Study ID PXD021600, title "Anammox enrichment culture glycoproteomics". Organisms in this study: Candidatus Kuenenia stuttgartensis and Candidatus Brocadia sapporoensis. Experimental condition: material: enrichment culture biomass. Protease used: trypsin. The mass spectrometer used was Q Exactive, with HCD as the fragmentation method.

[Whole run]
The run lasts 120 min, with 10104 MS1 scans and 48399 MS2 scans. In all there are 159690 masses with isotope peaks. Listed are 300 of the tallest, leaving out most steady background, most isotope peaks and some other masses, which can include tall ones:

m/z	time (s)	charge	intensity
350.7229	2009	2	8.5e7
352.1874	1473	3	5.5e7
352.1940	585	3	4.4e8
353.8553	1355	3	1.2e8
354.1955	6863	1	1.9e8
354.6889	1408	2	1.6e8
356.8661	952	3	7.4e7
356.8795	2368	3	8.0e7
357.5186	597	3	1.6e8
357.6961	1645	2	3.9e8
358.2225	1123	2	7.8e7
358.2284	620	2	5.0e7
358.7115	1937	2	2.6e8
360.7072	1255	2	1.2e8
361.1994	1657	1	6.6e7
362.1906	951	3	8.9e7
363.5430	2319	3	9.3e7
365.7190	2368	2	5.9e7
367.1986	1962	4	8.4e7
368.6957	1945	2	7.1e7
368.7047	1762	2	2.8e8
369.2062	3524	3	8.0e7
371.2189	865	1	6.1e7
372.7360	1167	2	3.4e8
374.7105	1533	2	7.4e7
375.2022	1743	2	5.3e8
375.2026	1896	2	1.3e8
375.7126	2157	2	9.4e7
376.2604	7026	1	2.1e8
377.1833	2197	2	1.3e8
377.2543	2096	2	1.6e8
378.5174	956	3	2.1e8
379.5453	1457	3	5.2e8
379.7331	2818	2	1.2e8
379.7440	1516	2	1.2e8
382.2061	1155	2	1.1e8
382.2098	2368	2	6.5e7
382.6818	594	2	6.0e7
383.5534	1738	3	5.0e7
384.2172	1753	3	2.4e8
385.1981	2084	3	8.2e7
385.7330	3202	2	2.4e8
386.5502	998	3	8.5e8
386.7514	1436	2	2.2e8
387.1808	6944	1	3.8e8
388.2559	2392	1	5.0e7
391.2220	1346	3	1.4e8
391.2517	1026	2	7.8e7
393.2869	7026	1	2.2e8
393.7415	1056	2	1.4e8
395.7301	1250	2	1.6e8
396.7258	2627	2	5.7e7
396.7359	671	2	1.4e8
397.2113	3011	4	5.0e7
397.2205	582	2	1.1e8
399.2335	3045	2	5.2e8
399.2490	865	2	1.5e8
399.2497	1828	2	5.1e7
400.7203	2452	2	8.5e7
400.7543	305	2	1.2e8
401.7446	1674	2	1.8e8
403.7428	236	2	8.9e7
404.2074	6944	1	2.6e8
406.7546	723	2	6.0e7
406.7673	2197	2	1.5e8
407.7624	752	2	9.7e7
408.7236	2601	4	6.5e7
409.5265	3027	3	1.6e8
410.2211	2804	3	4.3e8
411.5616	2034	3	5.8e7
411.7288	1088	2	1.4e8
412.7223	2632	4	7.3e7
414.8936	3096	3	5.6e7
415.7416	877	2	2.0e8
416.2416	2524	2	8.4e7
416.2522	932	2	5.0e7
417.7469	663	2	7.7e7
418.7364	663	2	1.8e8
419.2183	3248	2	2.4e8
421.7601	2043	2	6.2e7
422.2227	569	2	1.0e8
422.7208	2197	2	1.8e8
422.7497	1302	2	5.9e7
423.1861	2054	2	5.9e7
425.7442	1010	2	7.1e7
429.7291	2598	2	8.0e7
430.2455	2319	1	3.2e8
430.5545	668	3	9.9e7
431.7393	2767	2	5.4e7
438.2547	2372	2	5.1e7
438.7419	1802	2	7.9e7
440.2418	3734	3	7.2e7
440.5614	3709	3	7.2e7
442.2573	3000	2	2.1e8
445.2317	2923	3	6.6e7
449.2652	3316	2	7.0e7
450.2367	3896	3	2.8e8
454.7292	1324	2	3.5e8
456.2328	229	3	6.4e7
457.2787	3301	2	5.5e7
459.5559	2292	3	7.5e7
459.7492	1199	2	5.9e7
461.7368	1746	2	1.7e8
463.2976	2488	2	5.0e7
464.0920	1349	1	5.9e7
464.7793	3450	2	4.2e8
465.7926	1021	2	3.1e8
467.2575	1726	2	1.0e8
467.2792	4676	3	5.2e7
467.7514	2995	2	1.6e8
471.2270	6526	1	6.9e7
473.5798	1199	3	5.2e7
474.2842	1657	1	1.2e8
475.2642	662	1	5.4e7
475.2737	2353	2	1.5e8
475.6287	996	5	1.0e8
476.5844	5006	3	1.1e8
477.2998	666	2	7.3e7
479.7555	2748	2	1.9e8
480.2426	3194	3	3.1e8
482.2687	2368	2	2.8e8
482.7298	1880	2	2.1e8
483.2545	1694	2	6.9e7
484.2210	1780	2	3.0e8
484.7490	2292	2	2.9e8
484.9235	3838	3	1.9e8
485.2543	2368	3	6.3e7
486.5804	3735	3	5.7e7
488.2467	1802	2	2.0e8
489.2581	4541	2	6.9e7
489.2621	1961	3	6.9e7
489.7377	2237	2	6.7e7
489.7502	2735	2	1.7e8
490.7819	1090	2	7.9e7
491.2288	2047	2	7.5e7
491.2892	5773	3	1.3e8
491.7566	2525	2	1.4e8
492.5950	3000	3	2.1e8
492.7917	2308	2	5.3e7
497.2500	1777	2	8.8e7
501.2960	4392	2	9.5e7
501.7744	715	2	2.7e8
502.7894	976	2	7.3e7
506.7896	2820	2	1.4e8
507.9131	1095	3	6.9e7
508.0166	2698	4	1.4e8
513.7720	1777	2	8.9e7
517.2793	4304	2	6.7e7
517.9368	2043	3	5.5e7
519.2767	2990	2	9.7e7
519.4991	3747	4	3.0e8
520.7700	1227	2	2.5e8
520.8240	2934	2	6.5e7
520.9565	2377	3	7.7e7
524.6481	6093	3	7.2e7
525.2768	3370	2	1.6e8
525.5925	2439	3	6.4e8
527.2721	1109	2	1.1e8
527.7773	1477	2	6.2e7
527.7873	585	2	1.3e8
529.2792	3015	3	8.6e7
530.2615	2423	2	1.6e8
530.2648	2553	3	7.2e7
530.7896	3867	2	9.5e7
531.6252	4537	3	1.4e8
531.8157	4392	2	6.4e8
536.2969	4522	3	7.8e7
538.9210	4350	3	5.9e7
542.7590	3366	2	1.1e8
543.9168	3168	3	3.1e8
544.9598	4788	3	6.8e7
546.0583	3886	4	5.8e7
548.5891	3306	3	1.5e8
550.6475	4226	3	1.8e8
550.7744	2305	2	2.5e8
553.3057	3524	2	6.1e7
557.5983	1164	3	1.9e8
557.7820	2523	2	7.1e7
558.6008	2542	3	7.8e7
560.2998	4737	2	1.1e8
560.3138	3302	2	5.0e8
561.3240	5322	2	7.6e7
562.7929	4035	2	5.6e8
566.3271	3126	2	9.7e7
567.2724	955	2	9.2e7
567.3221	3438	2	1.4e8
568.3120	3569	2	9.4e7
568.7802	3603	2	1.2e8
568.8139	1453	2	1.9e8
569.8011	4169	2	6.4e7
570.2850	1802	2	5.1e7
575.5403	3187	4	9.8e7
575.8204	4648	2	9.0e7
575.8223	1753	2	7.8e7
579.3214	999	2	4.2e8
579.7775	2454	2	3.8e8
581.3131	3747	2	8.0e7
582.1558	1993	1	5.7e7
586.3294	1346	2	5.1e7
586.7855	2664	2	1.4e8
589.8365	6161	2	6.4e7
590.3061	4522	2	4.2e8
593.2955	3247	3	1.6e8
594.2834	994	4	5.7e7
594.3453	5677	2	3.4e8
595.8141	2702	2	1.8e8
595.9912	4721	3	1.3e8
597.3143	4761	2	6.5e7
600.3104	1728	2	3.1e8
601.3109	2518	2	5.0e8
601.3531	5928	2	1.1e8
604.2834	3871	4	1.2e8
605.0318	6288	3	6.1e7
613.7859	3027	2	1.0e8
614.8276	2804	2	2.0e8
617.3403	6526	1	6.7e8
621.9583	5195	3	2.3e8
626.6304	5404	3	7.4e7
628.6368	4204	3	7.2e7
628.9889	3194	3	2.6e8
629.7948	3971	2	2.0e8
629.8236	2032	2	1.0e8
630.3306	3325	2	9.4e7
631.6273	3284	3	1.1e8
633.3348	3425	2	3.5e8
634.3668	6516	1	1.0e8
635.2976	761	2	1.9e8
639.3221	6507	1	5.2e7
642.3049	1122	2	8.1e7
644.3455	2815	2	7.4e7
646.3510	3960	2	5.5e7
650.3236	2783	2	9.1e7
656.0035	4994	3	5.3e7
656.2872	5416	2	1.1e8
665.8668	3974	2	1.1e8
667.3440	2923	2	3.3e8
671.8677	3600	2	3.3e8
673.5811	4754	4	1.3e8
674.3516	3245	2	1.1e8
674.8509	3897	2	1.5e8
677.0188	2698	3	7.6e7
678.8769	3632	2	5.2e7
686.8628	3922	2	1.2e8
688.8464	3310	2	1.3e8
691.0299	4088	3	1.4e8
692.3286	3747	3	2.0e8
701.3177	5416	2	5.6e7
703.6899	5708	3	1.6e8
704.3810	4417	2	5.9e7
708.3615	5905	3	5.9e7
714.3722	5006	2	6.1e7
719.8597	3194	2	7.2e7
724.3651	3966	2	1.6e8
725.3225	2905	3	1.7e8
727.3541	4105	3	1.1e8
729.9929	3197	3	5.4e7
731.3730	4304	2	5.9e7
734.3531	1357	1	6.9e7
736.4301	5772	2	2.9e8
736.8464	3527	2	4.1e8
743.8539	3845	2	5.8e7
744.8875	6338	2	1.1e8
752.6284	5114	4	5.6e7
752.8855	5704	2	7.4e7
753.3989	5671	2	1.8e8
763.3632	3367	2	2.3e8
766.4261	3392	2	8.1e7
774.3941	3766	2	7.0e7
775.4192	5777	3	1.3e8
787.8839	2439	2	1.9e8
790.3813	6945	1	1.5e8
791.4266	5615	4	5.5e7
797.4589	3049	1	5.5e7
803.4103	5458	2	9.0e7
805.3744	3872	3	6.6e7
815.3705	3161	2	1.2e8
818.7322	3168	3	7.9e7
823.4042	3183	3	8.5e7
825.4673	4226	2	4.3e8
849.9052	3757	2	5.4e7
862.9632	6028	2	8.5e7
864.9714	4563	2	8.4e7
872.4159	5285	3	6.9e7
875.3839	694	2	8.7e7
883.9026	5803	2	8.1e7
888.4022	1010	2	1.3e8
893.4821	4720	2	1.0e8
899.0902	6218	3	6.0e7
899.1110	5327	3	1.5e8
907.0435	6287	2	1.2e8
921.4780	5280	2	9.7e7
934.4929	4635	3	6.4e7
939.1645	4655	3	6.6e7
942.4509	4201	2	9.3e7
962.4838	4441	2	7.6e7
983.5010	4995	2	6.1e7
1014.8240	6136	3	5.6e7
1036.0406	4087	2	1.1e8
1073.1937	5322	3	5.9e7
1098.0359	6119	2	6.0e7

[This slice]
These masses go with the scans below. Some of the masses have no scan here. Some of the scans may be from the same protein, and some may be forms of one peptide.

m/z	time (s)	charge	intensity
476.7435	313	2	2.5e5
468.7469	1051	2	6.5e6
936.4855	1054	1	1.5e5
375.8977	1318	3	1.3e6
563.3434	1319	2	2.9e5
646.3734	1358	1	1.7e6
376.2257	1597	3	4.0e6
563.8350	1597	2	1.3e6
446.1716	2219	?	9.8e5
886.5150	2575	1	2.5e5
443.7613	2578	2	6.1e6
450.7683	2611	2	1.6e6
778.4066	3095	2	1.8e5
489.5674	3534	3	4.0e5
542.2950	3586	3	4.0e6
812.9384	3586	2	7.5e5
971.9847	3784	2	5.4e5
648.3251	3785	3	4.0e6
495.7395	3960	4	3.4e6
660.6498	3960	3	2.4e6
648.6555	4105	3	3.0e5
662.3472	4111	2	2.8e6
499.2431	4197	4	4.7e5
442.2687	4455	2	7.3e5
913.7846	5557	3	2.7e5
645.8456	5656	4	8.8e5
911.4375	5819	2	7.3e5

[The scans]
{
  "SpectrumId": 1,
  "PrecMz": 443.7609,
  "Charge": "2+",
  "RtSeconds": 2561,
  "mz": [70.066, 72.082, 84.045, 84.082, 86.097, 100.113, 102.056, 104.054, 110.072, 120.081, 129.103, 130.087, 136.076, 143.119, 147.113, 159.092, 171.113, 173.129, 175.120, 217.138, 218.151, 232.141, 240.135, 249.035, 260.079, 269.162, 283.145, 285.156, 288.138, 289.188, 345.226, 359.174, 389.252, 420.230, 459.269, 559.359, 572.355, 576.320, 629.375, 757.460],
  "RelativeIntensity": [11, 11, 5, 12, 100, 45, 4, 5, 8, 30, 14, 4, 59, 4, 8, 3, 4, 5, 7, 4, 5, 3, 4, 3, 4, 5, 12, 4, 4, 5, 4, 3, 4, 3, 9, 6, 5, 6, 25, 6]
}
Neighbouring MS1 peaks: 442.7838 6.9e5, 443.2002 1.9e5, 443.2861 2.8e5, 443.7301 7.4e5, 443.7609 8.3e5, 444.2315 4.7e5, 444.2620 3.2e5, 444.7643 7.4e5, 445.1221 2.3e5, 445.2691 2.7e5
ID: GSIGINLGR, probability 0.99
Identified fragments: {"86.097": "immonium L/I", "175.120": "y1", "232.141": "y2", "240.135": "b3-H2O", "285.156": "internal-GIN", "345.226": "y3", "459.269": "y4", "572.355": "y5", "629.375": "y6"}

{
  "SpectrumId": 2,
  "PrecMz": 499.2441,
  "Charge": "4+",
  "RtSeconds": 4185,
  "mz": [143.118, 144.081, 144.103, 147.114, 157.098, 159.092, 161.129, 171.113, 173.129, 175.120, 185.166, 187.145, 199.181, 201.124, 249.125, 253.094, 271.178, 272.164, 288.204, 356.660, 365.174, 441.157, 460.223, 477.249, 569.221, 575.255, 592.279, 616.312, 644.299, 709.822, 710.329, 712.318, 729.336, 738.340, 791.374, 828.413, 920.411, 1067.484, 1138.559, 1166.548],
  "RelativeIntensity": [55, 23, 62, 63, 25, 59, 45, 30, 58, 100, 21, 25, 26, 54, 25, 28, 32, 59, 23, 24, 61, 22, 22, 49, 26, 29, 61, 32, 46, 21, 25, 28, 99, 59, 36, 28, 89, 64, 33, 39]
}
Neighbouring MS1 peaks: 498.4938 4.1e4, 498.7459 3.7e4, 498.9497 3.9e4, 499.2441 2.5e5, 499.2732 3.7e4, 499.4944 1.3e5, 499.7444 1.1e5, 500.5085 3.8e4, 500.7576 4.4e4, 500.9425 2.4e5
ID: unidentified

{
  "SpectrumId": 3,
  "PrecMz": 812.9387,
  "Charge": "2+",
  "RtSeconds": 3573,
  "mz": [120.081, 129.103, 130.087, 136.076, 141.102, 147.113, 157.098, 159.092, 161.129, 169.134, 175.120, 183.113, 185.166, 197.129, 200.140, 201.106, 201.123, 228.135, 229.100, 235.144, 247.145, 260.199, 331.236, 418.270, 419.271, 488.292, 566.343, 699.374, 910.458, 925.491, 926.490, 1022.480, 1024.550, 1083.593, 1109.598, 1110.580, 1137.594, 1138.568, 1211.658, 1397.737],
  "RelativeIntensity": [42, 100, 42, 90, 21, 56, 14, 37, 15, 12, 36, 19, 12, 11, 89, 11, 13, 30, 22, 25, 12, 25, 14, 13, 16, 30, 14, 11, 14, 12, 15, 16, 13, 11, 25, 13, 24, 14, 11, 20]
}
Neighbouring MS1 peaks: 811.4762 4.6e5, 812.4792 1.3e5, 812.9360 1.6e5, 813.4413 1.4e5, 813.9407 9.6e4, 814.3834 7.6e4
ID: NIWQNERPVPMIK, probability 0.99
Identified fragments: {"129.103": "y1-H2O", "130.087": "y1-NH3", "147.113": "y1", "159.092": "immonium W", "200.140": "a2", "228.135": "b2", "260.199": "y2", "488.292": "y4", "699.374": "y11 2+", "1083.593": "y9", "1137.594": "b9", "1211.658": "y10", "1397.737": "y11"}

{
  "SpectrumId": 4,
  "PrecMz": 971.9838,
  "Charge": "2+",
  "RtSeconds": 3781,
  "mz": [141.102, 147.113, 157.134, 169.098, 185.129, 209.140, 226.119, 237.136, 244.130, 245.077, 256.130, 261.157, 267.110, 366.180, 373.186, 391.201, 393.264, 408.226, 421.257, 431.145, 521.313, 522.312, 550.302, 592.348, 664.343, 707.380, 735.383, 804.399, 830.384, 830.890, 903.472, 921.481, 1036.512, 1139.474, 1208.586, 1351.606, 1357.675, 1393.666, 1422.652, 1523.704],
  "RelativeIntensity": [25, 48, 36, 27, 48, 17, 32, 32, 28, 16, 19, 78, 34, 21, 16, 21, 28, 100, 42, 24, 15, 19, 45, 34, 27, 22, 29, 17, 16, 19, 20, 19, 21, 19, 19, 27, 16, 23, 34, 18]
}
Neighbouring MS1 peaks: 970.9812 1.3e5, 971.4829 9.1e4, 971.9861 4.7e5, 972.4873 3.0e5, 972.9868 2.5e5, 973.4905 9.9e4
ID: AIVHENASVDEADAIFNK, probability 0.99
Identified fragments: {"147.113": "y1", "157.134": "a2", "185.129": "b2", "209.140": "internal-VH-CO", "237.136": "internal-VH", "244.130": "y2-NH3", "245.077": "internal-DE", "261.157": "y2", "267.110": "internal-HE", "366.180": "internal-VHE", "391.201": "y3-NH3", "393.264": "a4", "408.226": "y3", "421.257": "b4", "431.145": "internal-DEAD", "521.313": "y4", "550.302": "b5", "592.348": "y5", "664.343": "b6", "707.380": "y6", "735.383": "b7", "804.399": "b8-H2O", "830.384": "y15 2+", "830.890": "y15 2+ 13C", "903.472": "b9-H2O", "921.481": "b9", "1036.512": "b10", "1208.586": "y11", "1351.606": "b13", "1393.666": "y13", "1422.652": "b14"}

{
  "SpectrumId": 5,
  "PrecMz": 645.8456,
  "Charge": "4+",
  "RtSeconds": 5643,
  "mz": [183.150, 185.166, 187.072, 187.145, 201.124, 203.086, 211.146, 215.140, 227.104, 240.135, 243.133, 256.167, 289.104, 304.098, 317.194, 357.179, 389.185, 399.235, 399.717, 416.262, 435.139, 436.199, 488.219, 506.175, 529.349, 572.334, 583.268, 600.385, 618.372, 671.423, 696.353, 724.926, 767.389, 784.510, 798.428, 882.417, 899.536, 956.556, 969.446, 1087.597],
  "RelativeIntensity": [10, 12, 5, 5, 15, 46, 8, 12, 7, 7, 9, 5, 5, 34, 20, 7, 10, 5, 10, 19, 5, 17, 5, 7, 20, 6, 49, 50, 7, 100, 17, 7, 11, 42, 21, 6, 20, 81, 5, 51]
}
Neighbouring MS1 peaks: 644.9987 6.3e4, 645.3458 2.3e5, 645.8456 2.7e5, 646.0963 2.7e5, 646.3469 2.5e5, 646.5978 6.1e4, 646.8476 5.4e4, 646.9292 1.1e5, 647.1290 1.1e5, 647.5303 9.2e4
ID: LEKPGETIKPILEYSDALFC[+57.0215]TR, probability 0.90
Identified fragments: {"215.140": "a2", "243.133": "b2", "436.199": "y3", "583.268": "y4", "696.353": "y5", "724.926": "b13 2+", "767.389": "y6", "882.417": "y7", "969.446": "y8"}

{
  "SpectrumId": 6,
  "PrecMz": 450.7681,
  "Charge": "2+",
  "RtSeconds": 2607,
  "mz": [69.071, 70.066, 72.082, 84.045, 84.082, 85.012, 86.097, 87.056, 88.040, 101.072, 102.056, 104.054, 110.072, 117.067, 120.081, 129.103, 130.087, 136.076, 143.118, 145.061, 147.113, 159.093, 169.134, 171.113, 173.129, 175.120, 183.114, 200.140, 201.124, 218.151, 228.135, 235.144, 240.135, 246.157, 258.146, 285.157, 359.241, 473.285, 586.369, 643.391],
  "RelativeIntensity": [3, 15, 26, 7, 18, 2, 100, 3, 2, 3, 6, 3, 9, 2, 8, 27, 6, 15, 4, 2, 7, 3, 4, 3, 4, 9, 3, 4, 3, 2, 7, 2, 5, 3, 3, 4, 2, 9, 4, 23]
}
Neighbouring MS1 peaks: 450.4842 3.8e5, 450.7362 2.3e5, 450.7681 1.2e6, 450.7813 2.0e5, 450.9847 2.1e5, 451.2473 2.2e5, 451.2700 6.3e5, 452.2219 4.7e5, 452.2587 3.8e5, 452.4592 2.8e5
ID: GSIGINLGR[+14.0157], probability 0.45
Identified fragments: {"86.097": "immonium L/I", "87.056": "immonium N", "117.067": "a2", "143.118": "internal-IG-CO", "145.061": "b2", "171.113": "internal-IG", "173.129": "internal-SI-CO", "183.114": "internal-SI-H2O", "200.140": "internal-IN-CO", "201.124": "internal-SI", "228.135": "internal-IN", "240.135": "b3-H2O", "246.157": "y2", "258.146": "b3", "285.157": "internal-GIN", "359.241": "y3", "473.285": "y4", "586.369": "y5", "643.391": "y6"}

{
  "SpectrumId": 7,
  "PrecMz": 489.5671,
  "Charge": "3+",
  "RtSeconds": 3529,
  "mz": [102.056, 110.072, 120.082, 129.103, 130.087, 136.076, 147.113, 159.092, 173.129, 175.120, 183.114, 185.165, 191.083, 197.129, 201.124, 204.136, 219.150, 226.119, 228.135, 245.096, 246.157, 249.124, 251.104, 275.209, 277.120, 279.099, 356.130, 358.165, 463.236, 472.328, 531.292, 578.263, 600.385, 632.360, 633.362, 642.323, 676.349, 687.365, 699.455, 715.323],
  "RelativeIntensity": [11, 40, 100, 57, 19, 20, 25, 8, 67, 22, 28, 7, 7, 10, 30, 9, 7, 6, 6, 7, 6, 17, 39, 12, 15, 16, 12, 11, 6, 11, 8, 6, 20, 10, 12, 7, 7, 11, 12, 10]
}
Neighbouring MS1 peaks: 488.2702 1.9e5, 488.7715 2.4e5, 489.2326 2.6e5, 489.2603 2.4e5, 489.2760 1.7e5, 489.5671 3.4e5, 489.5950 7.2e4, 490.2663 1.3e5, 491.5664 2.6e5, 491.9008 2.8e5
ID: EVFEFVHDGMQK at M+1, probability 0.85
Identified fragments: {"102.056": "a1", "110.072": "immonium H", "120.082": "immonium F", "129.103": "y1-H2O", "130.087": "y1-NH3", "147.113": "y1", "201.124": "a2", "358.165": "y6 2+", "463.236": "y4", "578.263": "y5", "715.323": "y6"}

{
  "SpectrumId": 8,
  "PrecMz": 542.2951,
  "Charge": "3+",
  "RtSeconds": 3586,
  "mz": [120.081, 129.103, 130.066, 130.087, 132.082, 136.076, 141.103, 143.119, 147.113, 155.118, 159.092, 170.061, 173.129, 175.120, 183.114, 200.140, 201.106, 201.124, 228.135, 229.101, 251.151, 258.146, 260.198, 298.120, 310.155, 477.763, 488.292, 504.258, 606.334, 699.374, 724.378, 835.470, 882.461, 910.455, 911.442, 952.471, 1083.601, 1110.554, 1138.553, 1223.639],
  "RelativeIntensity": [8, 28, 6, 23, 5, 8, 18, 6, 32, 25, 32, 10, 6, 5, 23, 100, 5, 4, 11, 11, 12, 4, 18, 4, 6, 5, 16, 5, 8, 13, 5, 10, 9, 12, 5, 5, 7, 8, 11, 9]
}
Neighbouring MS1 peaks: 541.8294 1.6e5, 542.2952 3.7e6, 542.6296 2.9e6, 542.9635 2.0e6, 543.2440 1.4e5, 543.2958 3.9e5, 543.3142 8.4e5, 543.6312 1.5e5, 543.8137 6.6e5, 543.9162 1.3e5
Same neutral mass as scan 3, at another charge and at about the same time. Shared peaks include scan 3's b2, y1, y2, y4, y9 and y11 2+.
ID: NIWQNERPVPMIK, probability 0.99
Identified fragments: {"129.103": "y1-H2O", "130.087": "y1-NH3", "147.113": "y1", "159.092": "immonium W", "200.140": "a2", "201.106": "internal-PM-CO", "228.135": "b2", "229.101": "internal-PM", "260.198": "y2", "488.292": "y4", "606.334": "y10 2+", "699.374": "y11 2+", "1083.601": "y9"}

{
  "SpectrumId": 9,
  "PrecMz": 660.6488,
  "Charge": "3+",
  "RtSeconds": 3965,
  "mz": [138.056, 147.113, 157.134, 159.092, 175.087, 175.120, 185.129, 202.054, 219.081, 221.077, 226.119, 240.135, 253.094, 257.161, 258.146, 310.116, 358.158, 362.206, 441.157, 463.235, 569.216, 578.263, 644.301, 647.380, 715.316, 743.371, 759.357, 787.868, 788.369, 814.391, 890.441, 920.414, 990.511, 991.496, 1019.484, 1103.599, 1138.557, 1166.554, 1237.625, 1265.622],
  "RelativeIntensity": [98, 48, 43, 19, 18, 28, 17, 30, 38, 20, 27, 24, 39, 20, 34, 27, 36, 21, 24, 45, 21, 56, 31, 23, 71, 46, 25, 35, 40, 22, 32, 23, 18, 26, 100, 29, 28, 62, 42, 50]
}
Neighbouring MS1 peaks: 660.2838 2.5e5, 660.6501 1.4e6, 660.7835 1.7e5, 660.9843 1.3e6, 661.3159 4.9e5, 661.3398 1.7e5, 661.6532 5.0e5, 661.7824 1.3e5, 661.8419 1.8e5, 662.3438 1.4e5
ID: VGSDREVFEFVHDGMQK, probability 0.99
Identified fragments: {"147.113": "y1", "226.119": "b3-H2O", "253.094": "internal-HD", "257.161": "y2-H2O", "258.146": "y2-NH3", "310.116": "internal-HDG", "441.157": "internal-HDGM", "463.235": "y4", "578.263": "y5", "644.301": "b6", "715.316": "y6", "743.371": "b7", "759.357": "b13 2+", "787.868": "b14 2+", "788.369": "b14 2+ 13C", "814.391": "y7", "890.441": "b8", "1019.484": "b9", "1138.557": "a10", "1166.554": "b10", "1237.625": "a11", "1265.622": "b11"}
Likely co-fragmented peptide: AM[+15.9949]LDDIATLTGGK (2+), giving b2 219.081, y4 362.206, y7 647.380, y10 990.511, y11 1103.599

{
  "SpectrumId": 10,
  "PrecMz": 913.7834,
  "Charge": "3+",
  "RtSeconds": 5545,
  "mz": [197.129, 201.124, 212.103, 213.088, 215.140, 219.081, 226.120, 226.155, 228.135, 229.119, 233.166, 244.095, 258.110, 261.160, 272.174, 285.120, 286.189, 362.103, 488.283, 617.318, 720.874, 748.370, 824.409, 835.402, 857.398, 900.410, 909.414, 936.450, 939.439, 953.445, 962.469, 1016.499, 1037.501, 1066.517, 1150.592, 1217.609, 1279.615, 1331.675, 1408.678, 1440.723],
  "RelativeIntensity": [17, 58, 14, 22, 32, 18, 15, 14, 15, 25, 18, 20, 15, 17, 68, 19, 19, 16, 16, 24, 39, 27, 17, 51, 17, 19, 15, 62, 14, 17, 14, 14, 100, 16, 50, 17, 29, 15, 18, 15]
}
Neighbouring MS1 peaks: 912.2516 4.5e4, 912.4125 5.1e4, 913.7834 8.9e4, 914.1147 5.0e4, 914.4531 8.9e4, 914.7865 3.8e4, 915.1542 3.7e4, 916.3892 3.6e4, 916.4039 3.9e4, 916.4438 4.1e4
ID: ISGGTSMVGKDLANEEITTSMEEALR, probability 0.90
Identified fragments: {"197.129": "internal-IT-H2O", "201.124": "b2", "215.140": "internal-IT", "219.081": "internal-SM", "229.119": "internal-DL", "244.095": "internal-NE", "488.283": "y4", "617.318": "y5", "748.370": "y6", "835.402": "y7", "936.450": "y8", "1037.501": "y9", "1150.592": "y10", "1217.609": "b13", "1279.615": "y11", "1331.675": "b14", "1408.678": "y12"}

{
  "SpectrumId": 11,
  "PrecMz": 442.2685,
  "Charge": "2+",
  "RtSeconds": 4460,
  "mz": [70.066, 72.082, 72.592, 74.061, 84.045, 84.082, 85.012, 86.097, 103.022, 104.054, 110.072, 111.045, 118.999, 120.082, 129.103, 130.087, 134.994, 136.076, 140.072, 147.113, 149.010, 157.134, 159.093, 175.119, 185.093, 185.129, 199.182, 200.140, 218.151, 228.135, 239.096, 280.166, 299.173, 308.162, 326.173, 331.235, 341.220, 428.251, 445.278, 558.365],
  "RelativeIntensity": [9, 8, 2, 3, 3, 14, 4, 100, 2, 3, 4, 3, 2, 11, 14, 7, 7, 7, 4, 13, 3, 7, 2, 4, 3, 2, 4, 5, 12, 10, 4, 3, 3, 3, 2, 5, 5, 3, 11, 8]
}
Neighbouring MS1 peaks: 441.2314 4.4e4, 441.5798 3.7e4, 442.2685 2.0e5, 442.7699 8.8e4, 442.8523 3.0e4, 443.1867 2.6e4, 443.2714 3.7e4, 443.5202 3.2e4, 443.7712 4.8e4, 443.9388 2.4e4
ID: [-17.0265]-QTLLNLAK, probability 0.99
Identified fragments: {"74.061": "immonium T", "84.045": "a1", "84.082": "immonium K-NH3", "86.097": "immonium L/I", "129.103": "y1-H2O", "130.087": "y1-NH3", "147.113": "y1", "157.134": "internal-LA-CO", "185.093": "a2", "185.129": "internal-LA", "200.140": "y2-H2O", "218.151": "y2", "228.135": "internal-LN", "299.173": "internal-NLA", "308.162": "b3-H2O", "326.173": "b3", "331.235": "y3", "341.220": "internal-LLN", "428.251": "y4-NH3", "445.278": "y4", "558.365": "y5"}

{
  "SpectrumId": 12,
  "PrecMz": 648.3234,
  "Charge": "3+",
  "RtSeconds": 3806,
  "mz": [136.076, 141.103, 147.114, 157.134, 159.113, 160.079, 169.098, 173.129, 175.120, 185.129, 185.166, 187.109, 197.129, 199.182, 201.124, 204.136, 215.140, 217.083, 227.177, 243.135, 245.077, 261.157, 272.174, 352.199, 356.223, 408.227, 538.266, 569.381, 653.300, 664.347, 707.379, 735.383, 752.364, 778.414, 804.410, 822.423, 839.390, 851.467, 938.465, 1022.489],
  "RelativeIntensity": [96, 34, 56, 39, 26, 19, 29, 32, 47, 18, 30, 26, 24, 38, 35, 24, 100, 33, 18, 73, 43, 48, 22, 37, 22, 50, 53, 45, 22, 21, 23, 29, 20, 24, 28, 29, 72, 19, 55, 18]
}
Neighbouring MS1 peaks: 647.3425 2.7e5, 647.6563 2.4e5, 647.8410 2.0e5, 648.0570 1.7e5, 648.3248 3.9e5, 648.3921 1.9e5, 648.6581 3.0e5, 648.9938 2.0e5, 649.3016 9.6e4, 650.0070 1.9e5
The same neutral mass as scan 4, at another charge and at about the same time. Shared peaks include scan 4's b2, b6, b7, y1, y2, y3 and y6.
ID: AIVHENASVDEADAIFNK, probability 0.99
Identified fragments: {"147.114": "y1", "157.134": "a2", "185.129": "b2", "261.157": "y2", "408.227": "y3", "664.347": "b6", "707.379": "y6", "735.383": "b7", "778.414": "y7", "804.410": "b8-H2O", "822.423": "b8", "1022.489": "y9"}

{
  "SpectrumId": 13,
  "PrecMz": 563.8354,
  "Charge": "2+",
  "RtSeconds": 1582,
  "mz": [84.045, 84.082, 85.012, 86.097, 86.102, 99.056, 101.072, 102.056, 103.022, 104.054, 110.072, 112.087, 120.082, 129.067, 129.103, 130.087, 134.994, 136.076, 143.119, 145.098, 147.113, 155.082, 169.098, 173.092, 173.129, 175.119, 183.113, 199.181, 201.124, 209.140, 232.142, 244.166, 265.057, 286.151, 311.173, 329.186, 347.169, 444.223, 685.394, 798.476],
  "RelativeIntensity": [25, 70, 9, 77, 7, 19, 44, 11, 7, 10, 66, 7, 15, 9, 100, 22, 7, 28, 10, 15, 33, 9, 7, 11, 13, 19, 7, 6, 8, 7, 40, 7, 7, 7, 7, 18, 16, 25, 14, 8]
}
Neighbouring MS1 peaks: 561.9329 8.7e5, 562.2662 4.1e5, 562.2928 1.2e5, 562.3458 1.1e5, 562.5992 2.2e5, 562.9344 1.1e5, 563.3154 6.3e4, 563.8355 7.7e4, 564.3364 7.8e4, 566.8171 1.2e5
ID: LSQLIKPN[+0.9840]GR, probability 0.99
Identified fragments: {"84.045": "immonium Q-NH3", "84.082": "immonium K-NH3", "86.097": "immonium L/I", "101.072": "immonium Q", "112.087": "immonium R-NH3", "173.129": "a2", "175.119": "y1", "183.113": "b2-H2O", "201.124": "b2", "232.142": "y2", "311.173": "b3-H2O", "329.186": "b3", "347.169": "y3", "444.223": "y4", "685.394": "y6", "798.476": "y7"}

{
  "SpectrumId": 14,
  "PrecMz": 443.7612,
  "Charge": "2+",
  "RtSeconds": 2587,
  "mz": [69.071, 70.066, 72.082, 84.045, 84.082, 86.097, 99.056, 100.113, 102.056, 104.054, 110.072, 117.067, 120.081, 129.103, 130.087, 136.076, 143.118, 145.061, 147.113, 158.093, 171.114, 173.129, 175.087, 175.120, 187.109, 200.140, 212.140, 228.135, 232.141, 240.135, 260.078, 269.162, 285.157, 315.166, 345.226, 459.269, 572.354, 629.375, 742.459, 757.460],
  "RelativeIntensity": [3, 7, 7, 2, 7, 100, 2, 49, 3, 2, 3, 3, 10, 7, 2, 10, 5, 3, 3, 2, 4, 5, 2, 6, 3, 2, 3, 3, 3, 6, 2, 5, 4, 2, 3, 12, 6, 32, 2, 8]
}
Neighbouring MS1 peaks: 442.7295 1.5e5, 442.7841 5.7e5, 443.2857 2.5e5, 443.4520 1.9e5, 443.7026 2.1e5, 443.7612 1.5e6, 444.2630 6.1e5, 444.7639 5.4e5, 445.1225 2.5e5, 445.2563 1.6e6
Same precursor as scan 1 and at about the same time. Shared peaks include scan 1's y1, y2, y3, y4, y5 and y6.
ID: GSIGINLGR, probability 0.99
Identified fragments: {"86.097": "immonium L/I", "117.067": "a2", "143.118": "internal-IG-CO", "145.061": "b2", "158.093": "y1-NH3", "171.114": "internal-IG", "175.120": "y1", "200.140": "internal-IN-CO", "228.135": "internal-IN", "232.141": "y2", "240.135": "b3-H2O", "285.157": "internal-GIN", "315.166": "b4", "345.226": "y3", "459.269": "y4", "572.354": "y5", "629.375": "y6", "742.459": "y7"}

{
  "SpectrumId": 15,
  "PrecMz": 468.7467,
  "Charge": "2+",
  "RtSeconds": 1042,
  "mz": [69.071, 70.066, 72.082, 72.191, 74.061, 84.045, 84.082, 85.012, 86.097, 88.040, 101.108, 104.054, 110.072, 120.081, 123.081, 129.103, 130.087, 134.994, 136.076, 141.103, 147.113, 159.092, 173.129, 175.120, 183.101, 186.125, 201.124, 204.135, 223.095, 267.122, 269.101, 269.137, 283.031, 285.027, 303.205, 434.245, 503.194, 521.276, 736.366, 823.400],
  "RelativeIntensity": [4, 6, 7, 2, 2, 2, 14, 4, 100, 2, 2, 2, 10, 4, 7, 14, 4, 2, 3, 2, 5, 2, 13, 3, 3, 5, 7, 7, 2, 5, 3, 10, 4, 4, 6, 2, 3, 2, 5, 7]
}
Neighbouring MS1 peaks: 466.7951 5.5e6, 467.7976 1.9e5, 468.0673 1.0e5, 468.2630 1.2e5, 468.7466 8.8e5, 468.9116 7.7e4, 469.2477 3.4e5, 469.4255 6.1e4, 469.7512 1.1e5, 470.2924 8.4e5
ID: ISGGTSMVGK, probability 0.99
Identified fragments: {"72.082": "immonium V", "74.061": "immonium T", "84.082": "immonium K-NH3", "86.097": "immonium L/I", "101.108": "immonium K", "104.054": "immonium M", "129.103": "y1-H2O", "130.087": "y1-NH3", "147.113": "y1", "173.129": "a2", "186.125": "y2-H2O", "201.124": "b2", "204.135": "y2", "303.205": "y3", "434.245": "y4", "521.276": "y5", "736.366": "y8", "823.400": "y9"}

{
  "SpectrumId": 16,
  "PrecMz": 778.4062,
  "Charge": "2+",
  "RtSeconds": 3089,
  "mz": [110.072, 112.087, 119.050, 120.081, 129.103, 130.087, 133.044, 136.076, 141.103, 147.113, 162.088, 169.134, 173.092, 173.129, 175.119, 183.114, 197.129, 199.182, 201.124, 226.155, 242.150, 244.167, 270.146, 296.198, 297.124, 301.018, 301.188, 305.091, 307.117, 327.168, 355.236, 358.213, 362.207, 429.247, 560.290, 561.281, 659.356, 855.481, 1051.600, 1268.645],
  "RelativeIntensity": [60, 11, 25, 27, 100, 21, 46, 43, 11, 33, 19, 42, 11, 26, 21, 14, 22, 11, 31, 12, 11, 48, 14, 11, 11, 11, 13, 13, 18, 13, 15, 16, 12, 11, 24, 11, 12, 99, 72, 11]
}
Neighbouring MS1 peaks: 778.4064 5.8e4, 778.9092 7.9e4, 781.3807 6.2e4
ID: VTSGC[+57.0215]PVPVVMAGGPK, probability 0.99
Identified fragments: {"129.103": "y1-H2O", "130.087": "y1-NH3", "133.044": "immonium C(cam)", "147.113": "y1", "169.134": "internal-PV-CO", "173.129": "a2", "183.114": "b2-H2O", "197.129": "internal-PV", "201.124": "b2", "226.155": "y2-H2O", "244.167": "y2", "270.146": "b3-H2O", "296.198": "internal-VPV", "301.188": "y3", "305.091": "internal-SGC[+57.0215]", "327.168": "b4-H2O", "358.213": "y4", "429.247": "y5", "560.290": "y6", "659.356": "y7", "855.481": "y9", "1051.600": "y11", "1268.645": "y13"}

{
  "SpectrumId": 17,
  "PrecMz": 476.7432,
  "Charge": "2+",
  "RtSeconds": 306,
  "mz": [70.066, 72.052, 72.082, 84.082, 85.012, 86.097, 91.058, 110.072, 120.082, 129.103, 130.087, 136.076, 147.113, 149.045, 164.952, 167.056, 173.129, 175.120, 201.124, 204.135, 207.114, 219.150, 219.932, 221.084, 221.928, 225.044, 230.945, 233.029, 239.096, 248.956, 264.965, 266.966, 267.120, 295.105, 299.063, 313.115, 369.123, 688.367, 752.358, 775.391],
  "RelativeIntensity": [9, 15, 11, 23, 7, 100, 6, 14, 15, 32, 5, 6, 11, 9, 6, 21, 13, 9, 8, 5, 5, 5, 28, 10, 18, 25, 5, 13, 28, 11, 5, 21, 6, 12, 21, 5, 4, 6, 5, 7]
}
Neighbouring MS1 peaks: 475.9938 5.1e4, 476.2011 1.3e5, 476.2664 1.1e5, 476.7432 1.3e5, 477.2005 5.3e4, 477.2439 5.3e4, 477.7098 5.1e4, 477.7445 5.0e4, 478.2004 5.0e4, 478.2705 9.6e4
Compared with scan 15, the neutral mass is about 15.99 Da heavier. Recurring here: that scan's b2, y1 and y2. Moved by the same mass: that scan's y8 to 752.358.
ID: ISGGTSM[+15.9949]VGK, probability 0.90
Identified fragments: {"72.082": "immonium V", "84.082": "immonium K-NH3", "86.097": "immonium L/I", "129.103": "y1-H2O", "130.087": "y1-NH3", "147.113": "y1", "173.129": "a2", "201.124": "b2", "204.135": "y2", "688.367": "y8-CH4SO", "752.358": "y8", "775.391": "y9-CH4SO"}

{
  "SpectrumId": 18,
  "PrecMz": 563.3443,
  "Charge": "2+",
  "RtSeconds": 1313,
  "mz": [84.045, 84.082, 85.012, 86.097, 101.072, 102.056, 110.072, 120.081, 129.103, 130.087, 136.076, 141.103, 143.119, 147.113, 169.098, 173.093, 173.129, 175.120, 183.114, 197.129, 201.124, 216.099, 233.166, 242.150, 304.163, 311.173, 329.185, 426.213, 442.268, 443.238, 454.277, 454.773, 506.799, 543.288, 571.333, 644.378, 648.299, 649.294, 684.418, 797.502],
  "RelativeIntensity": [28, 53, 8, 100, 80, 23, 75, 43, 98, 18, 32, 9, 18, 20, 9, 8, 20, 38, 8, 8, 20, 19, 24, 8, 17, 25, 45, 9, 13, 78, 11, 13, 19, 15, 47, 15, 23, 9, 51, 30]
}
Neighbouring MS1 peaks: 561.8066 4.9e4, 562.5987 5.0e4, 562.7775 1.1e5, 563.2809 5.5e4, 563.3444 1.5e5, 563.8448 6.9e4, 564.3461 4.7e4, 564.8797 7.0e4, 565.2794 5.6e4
Relative to scan 13, this peptide measures about 0.98 Da lighter. Shared peaks include scan 13's b2, b3 and y1. Shifted by that mass: scan 13's y4 to 443.238, y6 to 684.418, y7 to 797.502.
ID: LSQLIKPNGR, probability 0.99
Identified fragments: {"84.045": "immonium Q-NH3", "84.082": "immonium K-NH3", "86.097": "immonium L/I", "101.072": "immonium Q", "173.129": "a2", "175.120": "y1", "183.114": "b2-H2O", "201.124": "b2", "216.099": "internal-SQ", "242.150": "internal-QL", "311.173": "b3-H2O", "329.185": "b3", "426.213": "y4-NH3", "442.268": "b4", "443.238": "y4", "454.773": "y8-NH3 2+", "506.799": "y9 2+", "571.333": "y5", "684.418": "y6", "797.502": "y7"}

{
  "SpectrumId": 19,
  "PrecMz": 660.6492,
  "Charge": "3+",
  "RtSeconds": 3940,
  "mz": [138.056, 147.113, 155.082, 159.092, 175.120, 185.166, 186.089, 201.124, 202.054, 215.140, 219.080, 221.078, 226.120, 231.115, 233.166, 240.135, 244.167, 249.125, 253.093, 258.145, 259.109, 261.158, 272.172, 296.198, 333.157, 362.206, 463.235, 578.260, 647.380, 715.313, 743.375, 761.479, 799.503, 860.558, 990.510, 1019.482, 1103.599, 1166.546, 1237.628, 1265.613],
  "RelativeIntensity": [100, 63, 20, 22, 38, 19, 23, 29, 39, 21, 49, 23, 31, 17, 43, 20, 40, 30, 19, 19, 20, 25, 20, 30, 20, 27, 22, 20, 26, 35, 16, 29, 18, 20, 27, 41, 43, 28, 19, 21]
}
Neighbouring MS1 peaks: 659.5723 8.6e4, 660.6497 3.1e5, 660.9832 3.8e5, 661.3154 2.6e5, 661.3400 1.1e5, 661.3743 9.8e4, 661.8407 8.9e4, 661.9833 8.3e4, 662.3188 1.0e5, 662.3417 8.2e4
The same precursor as scan 9 and at about the same time. Shared peaks include that scan's b7, b9, b10, b11, y1, y4, y5 and y6.
ID: VGSDREVFEFVHDGMQK, probability 0.90
Identified fragments: {"147.113": "y1", "226.120": "b3-H2O", "249.125": "b5-H2O 2+", "258.145": "y2-NH3", "463.235": "y4", "578.260": "y5", "715.313": "y6", "743.375": "b7", "1019.482": "b9", "1166.546": "b10", "1237.628": "a11", "1265.613": "b11"}
Likely co-fragmented peptide: AM[+15.9949]LDDIATLTGGK (2+), giving b2 219.080, y3 261.158, y4 362.206, y10 990.510, y11 1103.599

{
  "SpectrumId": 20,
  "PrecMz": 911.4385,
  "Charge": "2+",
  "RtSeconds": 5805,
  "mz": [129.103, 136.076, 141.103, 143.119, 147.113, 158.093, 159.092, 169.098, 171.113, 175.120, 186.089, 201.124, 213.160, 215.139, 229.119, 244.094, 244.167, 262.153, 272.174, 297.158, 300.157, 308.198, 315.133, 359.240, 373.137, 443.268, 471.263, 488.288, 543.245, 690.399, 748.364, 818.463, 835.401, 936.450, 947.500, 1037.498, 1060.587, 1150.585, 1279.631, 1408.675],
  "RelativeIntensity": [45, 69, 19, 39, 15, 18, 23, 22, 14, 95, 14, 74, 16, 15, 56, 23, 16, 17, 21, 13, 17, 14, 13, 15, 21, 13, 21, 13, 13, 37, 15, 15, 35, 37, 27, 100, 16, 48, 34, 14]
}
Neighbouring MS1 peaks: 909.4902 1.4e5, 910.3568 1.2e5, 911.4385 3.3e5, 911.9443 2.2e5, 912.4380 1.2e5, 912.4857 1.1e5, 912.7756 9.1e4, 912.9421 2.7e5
Against scan 10, this peptide measures about 917.47 Da lighter. The peaks in common include scan 10's y4, y6, y7, y8, y9, y10, y11 and y12.
ID: DLANEEITTSMEEALR, probability 0.99
Identified fragments: {"158.093": "y1-NH3", "175.120": "y1", "186.089": "internal-AN", "201.124": "a2", "215.139": "internal-IT", "229.119": "b2", "244.094": "internal-NE", "300.157": "b3", "315.133": "internal-ANE", "359.240": "y3", "373.137": "internal-NEE", "471.263": "y4-NH3", "488.288": "y4", "543.245": "b5", "748.364": "y6", "835.401": "y7", "936.450": "y8", "1037.498": "y9", "1150.585": "y10", "1279.631": "y11", "1408.675": "y12"}

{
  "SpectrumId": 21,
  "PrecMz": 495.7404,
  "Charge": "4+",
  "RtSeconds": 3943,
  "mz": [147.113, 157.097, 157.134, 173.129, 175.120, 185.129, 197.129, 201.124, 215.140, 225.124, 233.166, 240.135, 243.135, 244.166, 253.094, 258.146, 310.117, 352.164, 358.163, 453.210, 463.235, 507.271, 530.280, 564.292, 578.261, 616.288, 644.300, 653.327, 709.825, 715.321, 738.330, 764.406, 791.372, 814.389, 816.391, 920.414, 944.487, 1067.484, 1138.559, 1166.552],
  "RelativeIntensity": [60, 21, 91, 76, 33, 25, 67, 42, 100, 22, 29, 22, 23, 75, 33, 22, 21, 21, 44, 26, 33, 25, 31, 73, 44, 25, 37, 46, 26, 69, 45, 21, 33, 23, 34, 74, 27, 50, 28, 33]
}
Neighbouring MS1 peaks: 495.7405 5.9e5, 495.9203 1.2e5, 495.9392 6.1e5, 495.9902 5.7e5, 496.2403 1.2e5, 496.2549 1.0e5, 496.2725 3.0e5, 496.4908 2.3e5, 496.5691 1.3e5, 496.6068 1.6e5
Same neutral mass as scan 19, at another charge and at about the same time. The peaks in common include scan 19's b10, y1, y4, y5 and y6.
ID: VGSDREVFEFVHDGMQK, probability 0.90
Identified fragments: {"147.113": "y1", "157.097": "b2", "258.146": "y2-NH3", "310.117": "internal-HDG", "352.164": "internal-VHD", "358.163": "y6 2+", "463.235": "y4", "578.261": "y5", "644.300": "b6", "715.321": "y6", "814.389": "y7", "1138.559": "a10", "1166.552": "b10"}

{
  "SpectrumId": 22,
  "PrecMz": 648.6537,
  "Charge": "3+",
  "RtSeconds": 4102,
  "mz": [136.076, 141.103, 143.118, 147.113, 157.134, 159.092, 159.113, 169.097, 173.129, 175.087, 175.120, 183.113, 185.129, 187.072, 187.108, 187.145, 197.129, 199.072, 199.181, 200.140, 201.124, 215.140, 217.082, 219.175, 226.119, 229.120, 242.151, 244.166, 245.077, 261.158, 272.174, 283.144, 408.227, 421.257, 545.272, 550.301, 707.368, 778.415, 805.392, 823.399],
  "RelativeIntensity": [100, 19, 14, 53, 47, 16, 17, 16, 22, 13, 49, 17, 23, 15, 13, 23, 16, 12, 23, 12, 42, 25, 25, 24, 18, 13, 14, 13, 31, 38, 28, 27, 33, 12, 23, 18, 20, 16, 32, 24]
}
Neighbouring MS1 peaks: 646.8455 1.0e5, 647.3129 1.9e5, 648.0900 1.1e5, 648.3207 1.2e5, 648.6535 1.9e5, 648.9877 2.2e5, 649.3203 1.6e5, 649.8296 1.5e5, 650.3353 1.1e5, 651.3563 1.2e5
Relative to scan 4, the neutral mass is about 0.99 Da heavier. The peaks in common include scan 4's b2, b4, b5, y1, y2, y3 and y6.
ID: AIVHEN[+0.9840]ASVDEADAIFNK, probability 0.95
Identified fragments: {"147.113": "y1", "157.134": "a2", "185.129": "b2", "261.158": "y2", "408.227": "y3", "421.257": "b4", "550.301": "b5", "707.368": "y6", "778.415": "y7", "805.392": "b8-H2O", "823.399": "b8"}

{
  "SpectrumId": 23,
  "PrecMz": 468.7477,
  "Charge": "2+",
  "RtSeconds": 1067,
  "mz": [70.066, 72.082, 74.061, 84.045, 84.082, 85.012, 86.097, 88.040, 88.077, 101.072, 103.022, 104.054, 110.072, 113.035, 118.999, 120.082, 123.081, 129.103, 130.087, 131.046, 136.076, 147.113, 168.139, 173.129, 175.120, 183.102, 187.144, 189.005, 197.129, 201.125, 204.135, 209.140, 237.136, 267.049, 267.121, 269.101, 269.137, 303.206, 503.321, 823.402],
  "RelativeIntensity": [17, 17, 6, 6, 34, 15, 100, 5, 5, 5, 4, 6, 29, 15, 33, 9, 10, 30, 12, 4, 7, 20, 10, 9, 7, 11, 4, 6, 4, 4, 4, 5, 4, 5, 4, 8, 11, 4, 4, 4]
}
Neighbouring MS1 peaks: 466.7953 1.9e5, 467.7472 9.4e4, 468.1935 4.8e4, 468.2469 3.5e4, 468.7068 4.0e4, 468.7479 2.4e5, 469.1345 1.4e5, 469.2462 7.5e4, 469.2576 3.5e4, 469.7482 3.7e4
Same precursor as scan 15 and at about the same time. Recurring here: that scan's b2, y1, y2, y3 and y9.
ID: ISGGTSMVGK, probability 0.99
Identified fragments: {"72.082": "immonium V", "74.061": "immonium T", "84.082": "immonium K-NH3", "86.097": "immonium L/I", "104.054": "immonium M", "129.103": "y1-H2O", "130.087": "y1-NH3", "147.113": "y1", "173.129": "a2", "201.125": "b2", "204.135": "y2", "303.206": "y3", "823.402": "y9"}

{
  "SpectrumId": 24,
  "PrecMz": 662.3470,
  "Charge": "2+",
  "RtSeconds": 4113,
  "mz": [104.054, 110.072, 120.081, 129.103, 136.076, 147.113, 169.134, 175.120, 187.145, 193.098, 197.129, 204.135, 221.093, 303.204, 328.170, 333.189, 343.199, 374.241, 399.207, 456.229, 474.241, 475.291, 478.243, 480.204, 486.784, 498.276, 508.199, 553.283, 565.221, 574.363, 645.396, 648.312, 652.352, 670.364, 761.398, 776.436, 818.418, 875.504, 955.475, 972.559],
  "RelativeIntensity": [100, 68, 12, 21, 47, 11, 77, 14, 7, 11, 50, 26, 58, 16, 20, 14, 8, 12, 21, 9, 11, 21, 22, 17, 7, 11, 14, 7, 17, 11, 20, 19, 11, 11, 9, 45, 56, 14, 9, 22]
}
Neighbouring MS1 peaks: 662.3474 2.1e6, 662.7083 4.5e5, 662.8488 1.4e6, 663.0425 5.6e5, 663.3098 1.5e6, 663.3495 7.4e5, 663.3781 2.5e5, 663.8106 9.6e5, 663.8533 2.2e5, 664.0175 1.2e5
ID: YGMPVMAVTAVGK, probability 0.99
Identified fragments: {"104.054": "immonium M", "129.103": "y1-H2O", "136.076": "immonium Y", "147.113": "y1", "169.134": "internal-PV-CO", "193.098": "a2", "197.129": "internal-PV", "204.135": "y2", "221.093": "b2", "303.204": "y3", "328.170": "internal-MPV", "343.199": "internal-AVTA", "374.241": "y4", "399.207": "internal-PVMA", "475.291": "y5", "486.784": "y10 2+", "498.276": "internal-PVMAV", "574.363": "y6", "645.396": "y7", "776.436": "y8", "875.504": "y9", "972.559": "y10"}

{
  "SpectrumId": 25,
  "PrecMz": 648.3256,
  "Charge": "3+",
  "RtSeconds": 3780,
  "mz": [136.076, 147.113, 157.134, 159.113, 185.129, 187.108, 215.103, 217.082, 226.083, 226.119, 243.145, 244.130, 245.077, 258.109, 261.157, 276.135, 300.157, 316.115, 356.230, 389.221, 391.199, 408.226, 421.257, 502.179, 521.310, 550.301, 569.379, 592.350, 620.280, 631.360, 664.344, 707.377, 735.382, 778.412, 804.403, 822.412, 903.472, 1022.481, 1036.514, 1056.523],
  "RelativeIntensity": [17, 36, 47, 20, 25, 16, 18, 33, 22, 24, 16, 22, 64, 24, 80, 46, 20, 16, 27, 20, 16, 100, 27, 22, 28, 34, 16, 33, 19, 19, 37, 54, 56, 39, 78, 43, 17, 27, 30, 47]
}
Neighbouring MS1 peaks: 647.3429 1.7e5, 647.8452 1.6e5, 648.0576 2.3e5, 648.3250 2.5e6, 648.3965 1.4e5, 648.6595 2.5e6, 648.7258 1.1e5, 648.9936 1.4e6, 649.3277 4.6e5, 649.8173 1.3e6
The same neutral mass as scan 4, in a different charge state and at about the same time. The peaks in common include that scan's b7, b10, y1, y2, y3, y4, y5 and y6.
ID: AIVHENASVDEADAIFNK, probability 0.99
Identified fragments: {"147.113": "y1", "157.134": "a2", "159.113": "internal-SV-CO", "185.129": "b2", "187.108": "internal-SV", "215.103": "internal-VD", "217.082": "internal-DE-CO", "243.145": "y2-H2O", "244.130": "y2-NH3", "245.077": "internal-DE", "258.109": "internal-ADA", "261.157": "y2", "300.157": "internal-DAI", "316.115": "internal-DEA", "391.199": "y3-NH3", "408.226": "y3", "421.257": "b4", "521.310": "y4", "550.301": "b5", "592.350": "y5", "664.344": "b6", "707.377": "y6", "735.382": "b7", "778.412": "y7", "804.403": "b8-H2O", "822.412": "b8", "903.472": "b9-H2O", "1022.481": "y9", "1036.514": "b10"}

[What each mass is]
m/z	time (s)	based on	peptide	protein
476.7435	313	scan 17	ISGGTSM[+15.9949]VGK	fba
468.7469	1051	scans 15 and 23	ISGGTSMVGK	fba
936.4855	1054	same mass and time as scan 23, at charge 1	ISGGTSMVGK	fba
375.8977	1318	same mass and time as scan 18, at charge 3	LSQLIKPNGR	fba
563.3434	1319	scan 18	LSQLIKPNGR	fba
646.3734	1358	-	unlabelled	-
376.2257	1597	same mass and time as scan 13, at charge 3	LSQLIKPN[+0.9840]GR	fba
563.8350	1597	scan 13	LSQLIKPN[+0.9840]GR	fba
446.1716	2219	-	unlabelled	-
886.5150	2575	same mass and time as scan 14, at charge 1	GSIGINLGR	fba
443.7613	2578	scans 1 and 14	GSIGINLGR	fba
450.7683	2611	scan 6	GSIGINLGR[+14.0157] (only a guess)	fba, if the peptide is right
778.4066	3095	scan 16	VTSGC[+57.0215]PVPVVMAGGPK	fba
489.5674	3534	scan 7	EVFEFVHDGMQK at M+1	fba
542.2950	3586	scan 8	NIWQNERPVPMIK	fba
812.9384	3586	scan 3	NIWQNERPVPMIK	fba
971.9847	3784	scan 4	AIVHENASVDEADAIFNK	fba
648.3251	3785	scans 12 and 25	AIVHENASVDEADAIFNK	fba
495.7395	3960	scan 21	VGSDREVFEFVHDGMQK	fba
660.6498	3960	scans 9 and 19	VGSDREVFEFVHDGMQK	fba
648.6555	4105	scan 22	AIVHEN[+0.9840]ASVDEADAIFNK	fba
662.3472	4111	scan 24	YGMPVMAVTAVGK	fba
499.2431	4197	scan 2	unlabelled	-
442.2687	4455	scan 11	[-17.0265]-QTLLNLAK	fba
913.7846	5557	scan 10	ISGGTSMVGKDLANEEITTSMEEALR	fba
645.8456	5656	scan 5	LEKPGETIKPILEYSDALFC[+57.0215]TR	fba
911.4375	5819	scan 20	DLANEEITTSMEEALR	fba

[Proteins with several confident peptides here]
- Scans 1, 3, 4, 5, 7, 8, 9, 10, 11, 12, 13, 14, 15, 16, 17, 18, 19, 20, 21, 22, 23, 24 and 25: 13 peptides of 3-hydroxy-5-phosphonooxypentane-2,4-dione thiolase (fba, Q1Q2R8, Kuenenia stuttgartiensis). These scans cover residues 9-18, 36-57, 76-101, 120-127, 135-147, 183-237 and 241-258 of its 260 residues. Scan 6 may belong here too.